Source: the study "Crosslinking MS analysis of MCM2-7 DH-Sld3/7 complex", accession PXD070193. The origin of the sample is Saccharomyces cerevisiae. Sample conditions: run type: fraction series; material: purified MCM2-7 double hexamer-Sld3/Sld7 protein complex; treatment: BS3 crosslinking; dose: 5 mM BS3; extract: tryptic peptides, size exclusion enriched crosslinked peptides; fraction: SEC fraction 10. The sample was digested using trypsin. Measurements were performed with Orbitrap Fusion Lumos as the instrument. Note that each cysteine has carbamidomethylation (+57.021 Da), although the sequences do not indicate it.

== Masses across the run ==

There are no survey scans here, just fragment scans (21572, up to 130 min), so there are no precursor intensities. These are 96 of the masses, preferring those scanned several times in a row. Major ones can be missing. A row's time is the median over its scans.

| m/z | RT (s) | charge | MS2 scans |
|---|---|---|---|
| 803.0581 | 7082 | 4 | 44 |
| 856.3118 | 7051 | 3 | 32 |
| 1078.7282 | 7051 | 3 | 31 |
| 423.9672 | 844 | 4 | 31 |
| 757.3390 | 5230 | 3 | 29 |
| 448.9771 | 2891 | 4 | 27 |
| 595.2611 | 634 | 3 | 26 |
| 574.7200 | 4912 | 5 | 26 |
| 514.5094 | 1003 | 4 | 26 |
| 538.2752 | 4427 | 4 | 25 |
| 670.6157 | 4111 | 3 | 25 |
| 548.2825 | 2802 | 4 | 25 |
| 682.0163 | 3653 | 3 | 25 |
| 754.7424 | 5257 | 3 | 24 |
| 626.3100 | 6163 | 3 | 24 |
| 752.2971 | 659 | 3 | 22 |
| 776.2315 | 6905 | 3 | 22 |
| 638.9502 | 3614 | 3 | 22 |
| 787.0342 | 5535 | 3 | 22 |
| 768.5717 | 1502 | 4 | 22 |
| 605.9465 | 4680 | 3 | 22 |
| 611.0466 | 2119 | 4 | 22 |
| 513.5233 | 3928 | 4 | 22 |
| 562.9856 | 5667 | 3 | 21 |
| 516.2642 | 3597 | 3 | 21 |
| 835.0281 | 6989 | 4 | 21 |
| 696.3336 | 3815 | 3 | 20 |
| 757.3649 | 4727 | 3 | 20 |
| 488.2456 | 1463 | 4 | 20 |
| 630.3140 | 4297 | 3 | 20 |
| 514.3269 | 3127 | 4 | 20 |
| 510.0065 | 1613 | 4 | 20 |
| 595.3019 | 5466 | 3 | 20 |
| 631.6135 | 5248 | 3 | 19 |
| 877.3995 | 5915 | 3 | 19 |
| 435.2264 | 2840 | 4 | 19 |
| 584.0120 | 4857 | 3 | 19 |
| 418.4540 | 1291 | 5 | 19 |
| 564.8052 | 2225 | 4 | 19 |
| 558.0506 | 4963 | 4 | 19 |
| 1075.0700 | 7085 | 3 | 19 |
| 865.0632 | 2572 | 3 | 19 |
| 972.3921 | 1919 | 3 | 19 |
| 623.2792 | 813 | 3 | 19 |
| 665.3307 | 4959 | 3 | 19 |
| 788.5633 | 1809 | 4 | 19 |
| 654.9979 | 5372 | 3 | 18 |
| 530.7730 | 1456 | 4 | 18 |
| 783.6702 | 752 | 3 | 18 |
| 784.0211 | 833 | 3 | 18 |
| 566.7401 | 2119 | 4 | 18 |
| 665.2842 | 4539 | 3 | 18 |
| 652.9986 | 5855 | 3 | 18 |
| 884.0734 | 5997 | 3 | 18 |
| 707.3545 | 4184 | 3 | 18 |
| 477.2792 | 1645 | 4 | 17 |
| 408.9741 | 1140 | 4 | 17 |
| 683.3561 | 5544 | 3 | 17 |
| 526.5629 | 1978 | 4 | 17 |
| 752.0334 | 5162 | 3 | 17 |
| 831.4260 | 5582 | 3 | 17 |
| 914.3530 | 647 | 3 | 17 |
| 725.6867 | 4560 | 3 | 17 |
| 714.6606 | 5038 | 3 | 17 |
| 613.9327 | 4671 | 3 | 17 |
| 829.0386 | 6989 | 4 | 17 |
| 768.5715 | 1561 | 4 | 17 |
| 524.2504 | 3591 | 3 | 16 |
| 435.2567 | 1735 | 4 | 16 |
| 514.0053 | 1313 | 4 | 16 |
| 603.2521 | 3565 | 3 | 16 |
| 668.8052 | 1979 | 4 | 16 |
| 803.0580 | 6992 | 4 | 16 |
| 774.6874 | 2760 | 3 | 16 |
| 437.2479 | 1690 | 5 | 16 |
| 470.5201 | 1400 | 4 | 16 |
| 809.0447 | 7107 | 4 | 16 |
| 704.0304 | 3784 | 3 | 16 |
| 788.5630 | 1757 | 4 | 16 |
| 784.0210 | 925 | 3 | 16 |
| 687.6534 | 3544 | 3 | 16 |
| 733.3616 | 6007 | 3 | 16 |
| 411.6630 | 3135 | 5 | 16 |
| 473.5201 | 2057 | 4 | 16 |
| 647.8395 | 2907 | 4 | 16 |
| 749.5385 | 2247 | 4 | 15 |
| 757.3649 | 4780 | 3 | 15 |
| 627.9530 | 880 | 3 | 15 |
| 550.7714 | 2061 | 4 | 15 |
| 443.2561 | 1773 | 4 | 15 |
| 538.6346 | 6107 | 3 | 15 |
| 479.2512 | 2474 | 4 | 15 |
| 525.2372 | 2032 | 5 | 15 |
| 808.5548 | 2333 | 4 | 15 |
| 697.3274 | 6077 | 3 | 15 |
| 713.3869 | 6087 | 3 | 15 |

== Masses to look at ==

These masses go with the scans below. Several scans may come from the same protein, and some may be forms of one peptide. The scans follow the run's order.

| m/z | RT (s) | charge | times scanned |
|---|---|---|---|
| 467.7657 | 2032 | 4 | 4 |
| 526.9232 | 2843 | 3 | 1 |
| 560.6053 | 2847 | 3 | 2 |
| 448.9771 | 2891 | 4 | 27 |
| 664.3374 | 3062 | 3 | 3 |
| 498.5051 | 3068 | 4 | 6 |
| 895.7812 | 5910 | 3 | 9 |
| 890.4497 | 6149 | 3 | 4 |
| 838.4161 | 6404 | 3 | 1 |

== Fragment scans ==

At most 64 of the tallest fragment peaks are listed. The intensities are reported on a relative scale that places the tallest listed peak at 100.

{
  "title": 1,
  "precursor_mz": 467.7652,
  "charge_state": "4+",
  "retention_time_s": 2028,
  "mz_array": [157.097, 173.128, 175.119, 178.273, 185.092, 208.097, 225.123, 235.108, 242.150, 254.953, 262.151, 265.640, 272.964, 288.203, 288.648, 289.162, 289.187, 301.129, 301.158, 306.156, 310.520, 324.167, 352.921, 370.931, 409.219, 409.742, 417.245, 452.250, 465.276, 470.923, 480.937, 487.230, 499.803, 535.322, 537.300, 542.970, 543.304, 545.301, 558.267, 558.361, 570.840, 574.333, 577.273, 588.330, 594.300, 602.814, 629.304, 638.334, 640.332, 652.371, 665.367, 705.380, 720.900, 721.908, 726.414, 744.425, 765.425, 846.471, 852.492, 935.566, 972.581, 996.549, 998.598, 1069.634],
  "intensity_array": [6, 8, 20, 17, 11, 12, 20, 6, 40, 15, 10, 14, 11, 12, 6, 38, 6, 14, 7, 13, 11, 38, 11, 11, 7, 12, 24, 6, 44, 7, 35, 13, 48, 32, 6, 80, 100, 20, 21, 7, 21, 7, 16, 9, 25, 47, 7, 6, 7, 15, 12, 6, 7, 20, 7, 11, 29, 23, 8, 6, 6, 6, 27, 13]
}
Top hit: no reliable match

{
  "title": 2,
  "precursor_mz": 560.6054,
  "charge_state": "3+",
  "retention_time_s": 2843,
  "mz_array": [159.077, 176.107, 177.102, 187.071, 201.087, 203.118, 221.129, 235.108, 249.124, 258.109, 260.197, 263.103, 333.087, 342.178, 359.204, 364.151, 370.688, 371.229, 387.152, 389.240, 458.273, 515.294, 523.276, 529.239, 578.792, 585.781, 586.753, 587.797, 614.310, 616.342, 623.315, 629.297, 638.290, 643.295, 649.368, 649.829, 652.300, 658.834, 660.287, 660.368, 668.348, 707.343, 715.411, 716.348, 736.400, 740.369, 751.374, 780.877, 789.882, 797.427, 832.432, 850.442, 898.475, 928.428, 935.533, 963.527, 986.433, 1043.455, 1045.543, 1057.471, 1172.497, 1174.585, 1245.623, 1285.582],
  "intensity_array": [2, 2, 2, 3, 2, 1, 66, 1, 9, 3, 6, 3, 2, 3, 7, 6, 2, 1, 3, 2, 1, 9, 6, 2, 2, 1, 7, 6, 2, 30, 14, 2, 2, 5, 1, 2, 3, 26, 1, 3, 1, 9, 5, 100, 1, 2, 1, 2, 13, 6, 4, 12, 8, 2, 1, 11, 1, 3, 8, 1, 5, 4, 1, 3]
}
Top hit: TFDAAEFTHRDELK - secure, 99%
Source protein: Mitochondrial morphogenesis protein SLD7 (SLD7, Q08457)
Matched peaks:
159.077  internal-DA-CO
187.071  internal-DA
201.087  internal-AE
221.129  a2
235.108  internal-FD-CO
249.124  b2
258.109  internal-DAA
260.197  y2
263.103  internal-FD
364.151  b3
371.229  y3-H2O
387.152  internal-DAAE
389.240  y3
523.276  y8²⁺
578.792  y9-H2O²⁺
587.797  y9²⁺
614.310  y10-H2O²⁺
623.315  y10²⁺
649.829  y11-H2O²⁺
658.834  y11²⁺
660.368  y5
707.343  y12-H2O²⁺
716.348  y12²⁺
780.877  y13-H2O²⁺
789.882  y13²⁺
797.427  y6
898.475  y7
1045.543  y8
1174.585  y9
1245.623  y10

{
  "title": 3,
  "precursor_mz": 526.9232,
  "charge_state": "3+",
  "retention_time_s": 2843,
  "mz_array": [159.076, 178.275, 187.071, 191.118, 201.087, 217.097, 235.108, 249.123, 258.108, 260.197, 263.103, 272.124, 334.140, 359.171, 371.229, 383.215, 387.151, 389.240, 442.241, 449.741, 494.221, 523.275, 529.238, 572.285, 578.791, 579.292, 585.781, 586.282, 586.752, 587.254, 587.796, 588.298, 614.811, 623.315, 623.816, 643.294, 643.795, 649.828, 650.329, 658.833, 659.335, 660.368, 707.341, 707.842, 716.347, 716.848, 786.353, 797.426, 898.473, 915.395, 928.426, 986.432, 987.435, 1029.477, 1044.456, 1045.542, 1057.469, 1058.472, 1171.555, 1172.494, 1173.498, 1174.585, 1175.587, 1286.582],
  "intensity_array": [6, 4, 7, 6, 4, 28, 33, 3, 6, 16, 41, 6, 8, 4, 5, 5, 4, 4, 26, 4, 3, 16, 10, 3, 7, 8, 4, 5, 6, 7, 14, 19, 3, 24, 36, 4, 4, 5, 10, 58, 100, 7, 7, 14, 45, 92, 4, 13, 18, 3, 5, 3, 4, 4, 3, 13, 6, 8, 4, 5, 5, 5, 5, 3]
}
Against scan 2, this peptide measures about 101.05 Da lighter. The peaks in common include scan 2's y7, y8, y8²⁺, y9, y9²⁺, y10²⁺, y11²⁺ and y12²⁺. Shifted by that mass: scan 2's b3 to 263.103 (b2 here).
Top hit: FDAAEFTHRDELK - secure, 99%
Source protein: Mitochondrial morphogenesis protein SLD7 (SLD7, Q08457)
Matched peaks:
159.076  internal-DA-CO
187.071  internal-DA
201.087  internal-AE
235.108  a2
249.123  internal-FT
258.108  internal-DAA
260.197  y2
263.103  b2
272.124  internal-AAE
334.140  b3
371.229  y3-H2O
387.151  internal-DAAE
389.240  y3
449.741  y7²⁺
523.275  y8²⁺
578.791  y9-H2O²⁺
579.292  y9-H2O²⁺ M+1
587.254  b10-NH3²⁺
587.796  y9²⁺
588.298  y9²⁺ M+1
623.315  y10²⁺
623.816  y10²⁺ M+1
649.828  y11-H2O²⁺
658.833  y11²⁺
660.368  y5
707.341  y12-H2O²⁺
716.347  y12²⁺
797.426  y6
898.473  y7
1045.542  y8
1058.472  b9-NH3
1173.498  b10-NH3
1174.585  y9
1175.587  y9 M+1

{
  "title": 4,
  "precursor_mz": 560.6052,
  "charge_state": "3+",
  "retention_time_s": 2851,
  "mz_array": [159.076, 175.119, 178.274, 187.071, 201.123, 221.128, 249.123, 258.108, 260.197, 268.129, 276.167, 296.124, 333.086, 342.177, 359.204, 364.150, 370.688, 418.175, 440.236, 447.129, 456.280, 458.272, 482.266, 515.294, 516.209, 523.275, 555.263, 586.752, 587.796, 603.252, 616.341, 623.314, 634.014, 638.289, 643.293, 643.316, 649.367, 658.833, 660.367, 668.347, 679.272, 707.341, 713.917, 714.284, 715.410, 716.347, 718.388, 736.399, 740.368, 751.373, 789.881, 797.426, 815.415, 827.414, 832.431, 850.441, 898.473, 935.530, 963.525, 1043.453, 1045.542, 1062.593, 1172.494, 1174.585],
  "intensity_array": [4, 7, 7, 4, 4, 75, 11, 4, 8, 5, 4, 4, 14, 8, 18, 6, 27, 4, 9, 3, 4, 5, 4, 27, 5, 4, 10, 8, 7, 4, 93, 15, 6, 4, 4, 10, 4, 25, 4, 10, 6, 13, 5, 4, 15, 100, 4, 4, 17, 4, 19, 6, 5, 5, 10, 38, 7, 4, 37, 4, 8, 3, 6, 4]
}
Same precursor as scan 2 and at about the same time. Recurring here: that scan's y8, y8²⁺, y9, y9²⁺, y10²⁺, y11²⁺, y12²⁺ and y13²⁺.
Top hit: TFDAAEFTHRDELK - secure, 99%
Source protein: Mitochondrial morphogenesis protein SLD7 (SLD7, Q08457)
Matched peaks:
221.128  a2
249.123  b2
258.108  internal-DAA
260.197  y2
364.150  b3
523.275  y8²⁺
587.796  y9²⁺
623.314  y10²⁺
658.833  y11²⁺
660.367  y5
707.341  y12-H2O²⁺
716.347  y12²⁺
789.881  y13²⁺
797.426  y6
898.473  y7
1045.542  y8
1174.585  y9

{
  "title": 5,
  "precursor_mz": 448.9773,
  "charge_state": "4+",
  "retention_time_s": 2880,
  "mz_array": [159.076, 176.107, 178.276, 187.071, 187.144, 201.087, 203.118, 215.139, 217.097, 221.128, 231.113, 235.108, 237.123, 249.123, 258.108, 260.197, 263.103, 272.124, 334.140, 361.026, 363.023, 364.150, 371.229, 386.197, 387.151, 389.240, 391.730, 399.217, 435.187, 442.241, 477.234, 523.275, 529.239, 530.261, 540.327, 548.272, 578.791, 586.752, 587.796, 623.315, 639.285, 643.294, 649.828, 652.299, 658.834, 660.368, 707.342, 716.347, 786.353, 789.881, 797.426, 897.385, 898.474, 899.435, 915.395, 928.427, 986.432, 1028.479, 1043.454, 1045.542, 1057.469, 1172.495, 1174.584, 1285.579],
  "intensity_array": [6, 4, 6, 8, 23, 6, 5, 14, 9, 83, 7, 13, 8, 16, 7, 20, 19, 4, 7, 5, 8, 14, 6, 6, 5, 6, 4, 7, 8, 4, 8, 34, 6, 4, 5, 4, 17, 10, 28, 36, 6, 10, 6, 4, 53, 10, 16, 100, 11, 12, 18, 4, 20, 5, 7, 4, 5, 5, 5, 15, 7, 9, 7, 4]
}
Against scan 2, the neutral mass is about 113.09 Da heavier. The peaks in common include that scan's y8, y8²⁺, y9, y9²⁺, y10²⁺, y11²⁺, y12²⁺ and y13²⁺. Moved by the same mass: scan 2's b3 to 477.234 (b4 here).
Top hit: ITFDAAEFTHRDELK - secure, 99%
Source protein: Mitochondrial morphogenesis protein SLD7 (SLD7, Q08457)
Matched peaks:
159.076  internal-DA-CO
187.071  internal-DA
187.144  a2
201.087  internal-AE
215.139  b2
221.128  internal-TF-CO
231.113  internal-TF-H2O
235.108  internal-FD-CO
249.123  internal-TF
258.108  internal-DAA
260.197  y2
263.103  internal-FD
272.124  internal-AAE
334.140  internal-FDA
364.150  internal-TFD
371.229  y3-H2O
387.151  internal-DAAE
389.240  y3
399.217  y6²⁺
435.187  internal-TFDA
477.234  b4
523.275  y8²⁺
530.261  b5-H2O
548.272  b5
578.791  y9-H2O²⁺
587.796  y9²⁺
623.315  y10²⁺
649.828  y11-H2O²⁺
658.834  y11²⁺
660.368  y5
707.342  y12-H2O²⁺
716.347  y12²⁺
789.881  y13²⁺
797.426  y6
898.474  y7
1045.542  y8
1174.584  y9

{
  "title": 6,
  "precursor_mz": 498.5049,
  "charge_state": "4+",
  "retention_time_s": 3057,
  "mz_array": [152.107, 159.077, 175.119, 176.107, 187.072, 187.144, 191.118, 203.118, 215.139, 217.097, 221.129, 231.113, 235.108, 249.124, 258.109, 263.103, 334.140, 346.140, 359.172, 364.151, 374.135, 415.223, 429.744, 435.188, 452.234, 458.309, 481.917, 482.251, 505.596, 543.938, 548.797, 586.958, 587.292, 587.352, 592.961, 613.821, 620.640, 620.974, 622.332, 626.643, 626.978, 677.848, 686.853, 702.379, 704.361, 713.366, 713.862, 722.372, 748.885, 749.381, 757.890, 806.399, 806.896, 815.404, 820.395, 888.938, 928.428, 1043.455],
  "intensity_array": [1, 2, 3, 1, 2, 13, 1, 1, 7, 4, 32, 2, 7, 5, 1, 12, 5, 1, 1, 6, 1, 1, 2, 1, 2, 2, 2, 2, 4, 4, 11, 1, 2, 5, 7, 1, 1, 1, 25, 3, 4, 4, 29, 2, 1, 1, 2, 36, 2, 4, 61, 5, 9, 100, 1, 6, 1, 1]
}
Compared with scan 5, the neutral mass is about 198.11 Da heavier. Recurring here: scan 5's b2. Moved by the same mass, divided by the ion's charge: scan 5's y2 to 458.309 (y3 here), y3 to 587.352 (y4 here), y8²⁺ to 622.332 (y9²⁺ here), y9²⁺ to 686.853 (y10²⁺ here), y10²⁺ to 722.372 (y11²⁺ here).
Top hit: ITFDAAEFTHRDELK[Acetyl]R - probable, 90%
Source protein: Mitochondrial morphogenesis protein SLD7 (SLD7, Q08457)
Matched peaks:
159.077  internal-DA-CO
175.119  y1
187.072  internal-DA
187.144  a2
215.139  b2
221.129  internal-TF-CO
231.113  internal-TF-H2O
235.108  internal-FD-CO
249.124  internal-TF
258.109  internal-DAA
263.103  internal-FD
334.140  internal-FDA
346.140  internal-TFD-H2O
364.151  internal-TFD
415.223  y9³⁺
429.744  y6²⁺
435.188  internal-TFDA
458.309  y3
481.917  y11³⁺
482.251  y11³⁺ M+1
505.596  y12³⁺
543.938  y13³⁺
548.797  y8²⁺
587.352  y4
592.961  y14³⁺
613.821  y9-NH3²⁺
622.332  y9²⁺
626.643  y15³⁺
626.978  y15³⁺ M+1
677.848  y10-H2O²⁺
686.853  y10²⁺
702.379  y5
713.366  y11-H2O²⁺
713.862  y11-NH3²⁺
722.372  y11²⁺
748.885  y12-H2O²⁺
749.381  y12-NH3²⁺
757.890  y12²⁺
806.399  y13-H2O²⁺
806.896  y13-NH3²⁺
815.404  y13²⁺
888.938  y14²⁺

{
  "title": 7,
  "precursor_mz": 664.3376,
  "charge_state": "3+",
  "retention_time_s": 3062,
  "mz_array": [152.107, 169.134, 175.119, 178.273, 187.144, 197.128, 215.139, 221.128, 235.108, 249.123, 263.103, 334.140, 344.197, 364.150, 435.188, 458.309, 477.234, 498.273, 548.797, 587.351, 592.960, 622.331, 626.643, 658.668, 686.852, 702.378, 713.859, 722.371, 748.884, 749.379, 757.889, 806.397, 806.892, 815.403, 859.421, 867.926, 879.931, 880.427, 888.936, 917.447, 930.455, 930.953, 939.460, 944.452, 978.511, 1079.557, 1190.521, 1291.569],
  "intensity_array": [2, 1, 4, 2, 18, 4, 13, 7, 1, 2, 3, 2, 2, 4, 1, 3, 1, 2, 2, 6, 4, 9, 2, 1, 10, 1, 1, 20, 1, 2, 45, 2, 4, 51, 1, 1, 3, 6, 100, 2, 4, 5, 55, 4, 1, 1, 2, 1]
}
Same neutral mass as scan 6, at another charge and at about the same time. Recurring here: that scan's y9²⁺, y10²⁺, y11²⁺, y12²⁺, y13²⁺, y14²⁺, y14³⁺ and y15³⁺.
Top hit: ITFDAAEFTHRDELK[Acetyl]R - probable, 90%
Source protein: Mitochondrial morphogenesis protein SLD7 (SLD7, Q08457)
Matched peaks:
175.119  y1
187.144  a2
197.128  b2-H2O
215.139  b2
221.128  internal-TF-CO
235.108  internal-FD-CO
249.123  internal-TF
263.103  internal-FD
334.140  internal-FDA
344.197  b3-H2O
364.150  internal-TFD
435.188  internal-TFDA
458.309  y3
477.234  b4
498.273  y7²⁺
548.797  y8²⁺
587.351  y4
592.960  y14³⁺
622.331  y9²⁺
626.643  y15³⁺
658.668  p-NH3³⁺
686.852  y10²⁺
702.378  y5
713.859  y11-NH3²⁺
722.371  y11²⁺
748.884  y12-H2O²⁺
749.379  y12-NH3²⁺
757.889  y12²⁺
806.397  y13-H2O²⁺
806.892  y13-NH3²⁺
815.403  y13²⁺
879.931  y14-H2O²⁺
880.427  y14-NH3²⁺
888.936  y14²⁺
930.455  y15-H2O²⁺
930.953  y15-NH3²⁺
939.460  y15²⁺
978.511  y7-NH3
1079.557  y8-NH3

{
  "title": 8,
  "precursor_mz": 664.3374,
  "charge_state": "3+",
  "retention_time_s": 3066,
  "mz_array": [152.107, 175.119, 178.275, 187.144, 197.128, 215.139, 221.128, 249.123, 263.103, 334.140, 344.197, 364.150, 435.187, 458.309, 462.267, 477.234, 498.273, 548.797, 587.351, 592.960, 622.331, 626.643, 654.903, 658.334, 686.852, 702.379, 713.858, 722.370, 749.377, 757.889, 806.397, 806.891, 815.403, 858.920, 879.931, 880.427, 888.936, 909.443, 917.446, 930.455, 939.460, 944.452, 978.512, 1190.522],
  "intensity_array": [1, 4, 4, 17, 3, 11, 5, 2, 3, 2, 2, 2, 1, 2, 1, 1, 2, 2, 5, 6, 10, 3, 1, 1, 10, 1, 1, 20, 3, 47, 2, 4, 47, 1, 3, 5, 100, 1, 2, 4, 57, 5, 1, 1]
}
The same neutral mass as scan 6, at another charge and at about the same time. Shared peaks include that scan's y9²⁺, y10²⁺, y11²⁺, y12²⁺, y13²⁺, y14²⁺, y14³⁺ and y15³⁺.
Top hit: ITFDAAEFTHRDELK[Acetyl]R - probable, 90%
Source protein: Mitochondrial morphogenesis protein SLD7 (SLD7, Q08457)
Matched peaks:
175.119  y1
187.144  a2
197.128  b2-H2O
215.139  b2
221.128  internal-TF-CO
249.123  internal-TF
263.103  internal-FD
334.140  internal-FDA
344.197  b3-H2O
364.150  internal-TFD
435.187  internal-TFDA
458.309  y3
477.234  b4
498.273  y7²⁺
548.797  y8²⁺
587.351  y4
592.960  y14³⁺
622.331  y9²⁺
626.643  y15³⁺
658.334  p-H2O³⁺
686.852  y10²⁺
702.379  y5
713.858  y11-NH3²⁺
722.370  y11²⁺
749.377  y12-NH3²⁺
757.889  y12²⁺
806.397  y13-H2O²⁺
806.891  y13-NH3²⁺
815.403  y13²⁺
879.931  y14-H2O²⁺
880.427  y14-NH3²⁺
888.936  y14²⁺
930.455  y15-H2O²⁺
939.460  y15²⁺
978.512  y7-NH3

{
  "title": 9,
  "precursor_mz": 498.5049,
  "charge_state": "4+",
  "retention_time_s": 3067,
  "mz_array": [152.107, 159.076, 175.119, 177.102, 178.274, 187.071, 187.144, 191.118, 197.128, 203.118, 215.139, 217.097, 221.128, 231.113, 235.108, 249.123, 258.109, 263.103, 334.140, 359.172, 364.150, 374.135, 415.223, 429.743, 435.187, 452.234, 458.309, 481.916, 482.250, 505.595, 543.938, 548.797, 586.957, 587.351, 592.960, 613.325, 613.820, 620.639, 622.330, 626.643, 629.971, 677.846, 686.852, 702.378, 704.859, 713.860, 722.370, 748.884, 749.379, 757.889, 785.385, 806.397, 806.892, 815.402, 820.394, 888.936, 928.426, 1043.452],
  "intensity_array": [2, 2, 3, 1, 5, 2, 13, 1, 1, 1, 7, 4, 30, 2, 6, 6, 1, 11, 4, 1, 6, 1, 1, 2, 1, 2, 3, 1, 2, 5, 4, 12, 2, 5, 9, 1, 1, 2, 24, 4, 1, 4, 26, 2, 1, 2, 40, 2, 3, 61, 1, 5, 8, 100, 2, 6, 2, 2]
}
Same precursor as scan 6 and at about the same time. The peaks in common include scan 6's y11³⁺, y12²⁺, y12³⁺, y13²⁺, y13³⁺, y14²⁺, y14³⁺ and y15³⁺.
Top hit: ITFDAAEFTHRDELK[Acetyl]R - probable, 90%
Source protein: Mitochondrial morphogenesis protein SLD7 (SLD7, Q08457)
Matched peaks:
159.076  internal-DA-CO
175.119  y1
187.071  internal-DA
187.144  a2
197.128  b2-H2O
215.139  b2
221.128  internal-TF-CO
231.113  internal-TF-H2O
235.108  internal-FD-CO
249.123  internal-TF
258.109  internal-DAA
263.103  internal-FD
334.140  internal-FDA
364.150  internal-TFD
415.223  y9³⁺
429.743  y6²⁺
435.187  internal-TFDA
458.309  y3
481.916  y11³⁺
482.250  y11³⁺ M+1
505.595  y12³⁺
543.938  y13³⁺
548.797  y8²⁺
587.351  y4
592.960  y14³⁺
613.325  y9-H2O²⁺
613.820  y9-NH3²⁺
622.330  y9²⁺
626.643  y15³⁺
677.846  y10-H2O²⁺
686.852  y10²⁺
702.378  y5
713.860  y11-NH3²⁺
722.370  y11²⁺
748.884  y12-H2O²⁺
749.379  y12-NH3²⁺
757.889  y12²⁺
806.397  y13-H2O²⁺
806.892  y13-NH3²⁺
815.402  y13²⁺
888.936  y14²⁺

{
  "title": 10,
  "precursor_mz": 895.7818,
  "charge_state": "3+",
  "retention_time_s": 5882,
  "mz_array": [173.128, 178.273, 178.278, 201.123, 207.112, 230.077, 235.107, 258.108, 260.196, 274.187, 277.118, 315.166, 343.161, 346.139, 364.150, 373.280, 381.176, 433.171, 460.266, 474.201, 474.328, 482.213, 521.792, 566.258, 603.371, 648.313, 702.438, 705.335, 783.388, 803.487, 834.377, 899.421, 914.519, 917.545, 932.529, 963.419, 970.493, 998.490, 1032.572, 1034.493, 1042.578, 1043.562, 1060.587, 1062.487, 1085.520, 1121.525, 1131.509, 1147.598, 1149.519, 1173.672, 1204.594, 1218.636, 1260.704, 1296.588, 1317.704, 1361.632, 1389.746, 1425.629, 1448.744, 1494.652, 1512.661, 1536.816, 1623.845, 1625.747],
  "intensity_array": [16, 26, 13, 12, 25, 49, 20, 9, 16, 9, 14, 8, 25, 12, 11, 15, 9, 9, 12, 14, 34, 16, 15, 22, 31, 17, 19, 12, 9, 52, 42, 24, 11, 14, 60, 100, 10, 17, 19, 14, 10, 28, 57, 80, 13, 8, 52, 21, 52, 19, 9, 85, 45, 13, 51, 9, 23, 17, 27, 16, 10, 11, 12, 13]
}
Top hit: RISM[Oxidation]GSGEEVSFESLQETVETLLK - secure, 99%
Source protein: Mitochondrial morphogenesis protein SLD7 (SLD7, Q08457)
Matched peaks:
173.128  internal-IS-CO
201.123  internal-IS
207.112  internal-SF-CO
235.107  internal-SF
258.108  internal-QE
260.196  y2
277.118  internal-FE
346.139  internal-SFE-H2O
364.150  internal-SFE
373.280  y3
474.328  y4
482.213  b9²⁺
521.792  y9-H2O²⁺
566.258  b11-H2O²⁺
603.371  y5
648.313  b6
702.438  y6
705.335  b7
803.487  y7
834.377  b8
899.421  b9-CH4SO
914.519  y8-H2O
932.529  y8
963.419  b9
998.490  b10-CH4SO
1034.493  a10
1042.578  y9-H2O
1043.562  y9-NH3
1060.587  y9
1062.487  b10
1085.520  b11-CH4SO
1121.525  a11
1131.509  b11-H2O
1149.519  b11
1173.672  y10
1260.704  y11
1296.588  b12
1361.632  b13-CH4SO
1389.746  y12
1425.629  b13
1494.652  b14-H2O
1512.661  b14
1536.816  y13
1623.845  y14
1625.747  b15

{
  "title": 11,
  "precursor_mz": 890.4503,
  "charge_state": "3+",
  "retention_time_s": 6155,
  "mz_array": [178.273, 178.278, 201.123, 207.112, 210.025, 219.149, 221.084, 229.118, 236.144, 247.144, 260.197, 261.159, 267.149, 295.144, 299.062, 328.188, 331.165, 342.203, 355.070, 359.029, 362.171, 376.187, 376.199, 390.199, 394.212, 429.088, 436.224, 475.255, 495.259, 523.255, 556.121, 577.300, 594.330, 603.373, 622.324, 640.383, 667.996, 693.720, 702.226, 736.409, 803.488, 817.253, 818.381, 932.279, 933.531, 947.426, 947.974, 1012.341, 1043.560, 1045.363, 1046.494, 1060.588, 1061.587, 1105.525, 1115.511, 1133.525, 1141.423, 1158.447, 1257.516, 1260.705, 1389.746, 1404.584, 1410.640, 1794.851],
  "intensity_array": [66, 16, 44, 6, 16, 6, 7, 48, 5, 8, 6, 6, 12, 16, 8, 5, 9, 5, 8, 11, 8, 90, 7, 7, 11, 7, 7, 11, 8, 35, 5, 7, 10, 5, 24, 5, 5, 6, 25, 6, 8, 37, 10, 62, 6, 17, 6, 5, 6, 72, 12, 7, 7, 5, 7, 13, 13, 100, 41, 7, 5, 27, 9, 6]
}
Against scan 10, this peptide measures about 15.99 Da lighter. The peaks in common include scan 10's y2, y5, y7, y9, y11 and y12. Shifted by that mass: that scan's b8 to 818.381, b9 to 947.426, b10 to 1046.494, b11 to 1133.525.
Top hit: RISMGSGEEVSFESLQETVETLLK - probable, 90%
Source protein: Mitochondrial morphogenesis protein SLD7 (SLD7, Q08457)
Matched peaks:
260.197  y2
603.373  y5
803.488  y7
818.381  b8
947.426  b9
1043.560  y9-NH3
1046.494  b10
1060.588  y9
1061.587  y9 M+1
1105.525  a11
1115.511  b11-H2O
1133.525  b11
1260.705  y11
1389.746  y12

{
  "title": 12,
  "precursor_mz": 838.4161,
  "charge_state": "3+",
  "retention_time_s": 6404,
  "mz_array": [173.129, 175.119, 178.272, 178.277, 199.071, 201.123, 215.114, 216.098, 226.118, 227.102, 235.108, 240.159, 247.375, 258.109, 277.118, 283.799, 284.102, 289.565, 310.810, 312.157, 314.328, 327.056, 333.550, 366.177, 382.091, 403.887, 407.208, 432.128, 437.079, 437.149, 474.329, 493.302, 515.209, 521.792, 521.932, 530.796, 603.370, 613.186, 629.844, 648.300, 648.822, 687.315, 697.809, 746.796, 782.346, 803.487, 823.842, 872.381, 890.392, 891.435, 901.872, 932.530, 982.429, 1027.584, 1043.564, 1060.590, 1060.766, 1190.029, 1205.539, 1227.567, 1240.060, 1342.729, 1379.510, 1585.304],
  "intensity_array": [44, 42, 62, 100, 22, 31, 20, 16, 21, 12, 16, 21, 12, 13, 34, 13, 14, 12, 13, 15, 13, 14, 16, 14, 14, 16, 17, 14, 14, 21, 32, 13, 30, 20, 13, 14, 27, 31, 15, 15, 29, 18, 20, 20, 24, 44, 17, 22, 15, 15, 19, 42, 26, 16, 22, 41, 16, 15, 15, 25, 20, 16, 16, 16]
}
Against scan 11, the neutral mass is about 156.10 Da lighter. The peaks in common include scan 11's y5, y7 and y9. Shifted by that mass: scan 11's b10 to 890.392 (b9 here).
Top hit: ISMGSGEEVSFESLQETVETLLK - probable, 90%
Source protein: Mitochondrial morphogenesis protein SLD7 (SLD7, Q08457)
Matched peaks:
173.129  a2
201.123  b2
474.329  y4
521.792  y9-H2O²⁺
530.796  y9²⁺
603.370  y5
803.487  y7
872.381  b9-H2O
890.392  b9
932.530  y8
1043.564  y9-NH3
1060.590  y9

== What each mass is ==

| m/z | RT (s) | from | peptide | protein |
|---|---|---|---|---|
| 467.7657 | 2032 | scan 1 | no label | - |
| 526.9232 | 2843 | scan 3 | FDAAEFTHRDELK | SLD7 |
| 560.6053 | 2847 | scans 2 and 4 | TFDAAEFTHRDELK | SLD7 |
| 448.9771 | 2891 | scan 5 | ITFDAAEFTHRDELK | SLD7 |
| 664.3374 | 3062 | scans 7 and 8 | ITFDAAEFTHRDELK[Acetyl]R | SLD7 |
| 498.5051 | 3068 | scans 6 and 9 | ITFDAAEFTHRDELK[Acetyl]R | SLD7 |
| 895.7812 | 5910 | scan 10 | RISM[Oxidation]GSGEEVSFESLQETVETLLK | SLD7 |
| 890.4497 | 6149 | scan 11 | RISMGSGEEVSFESLQETVETLLK | SLD7 |
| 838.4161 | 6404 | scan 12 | ISMGSGEEVSFESLQETVETLLK | SLD7 |

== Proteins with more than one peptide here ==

- Scans 2, 3, 4, 5, 6, 7, 8, 9, 10, 11 and 12: 6 peptides of Mitochondrial morphogenesis protein SLD7 (SLD7, Q08457). These scans cover residues 214-252 of its 257 residues.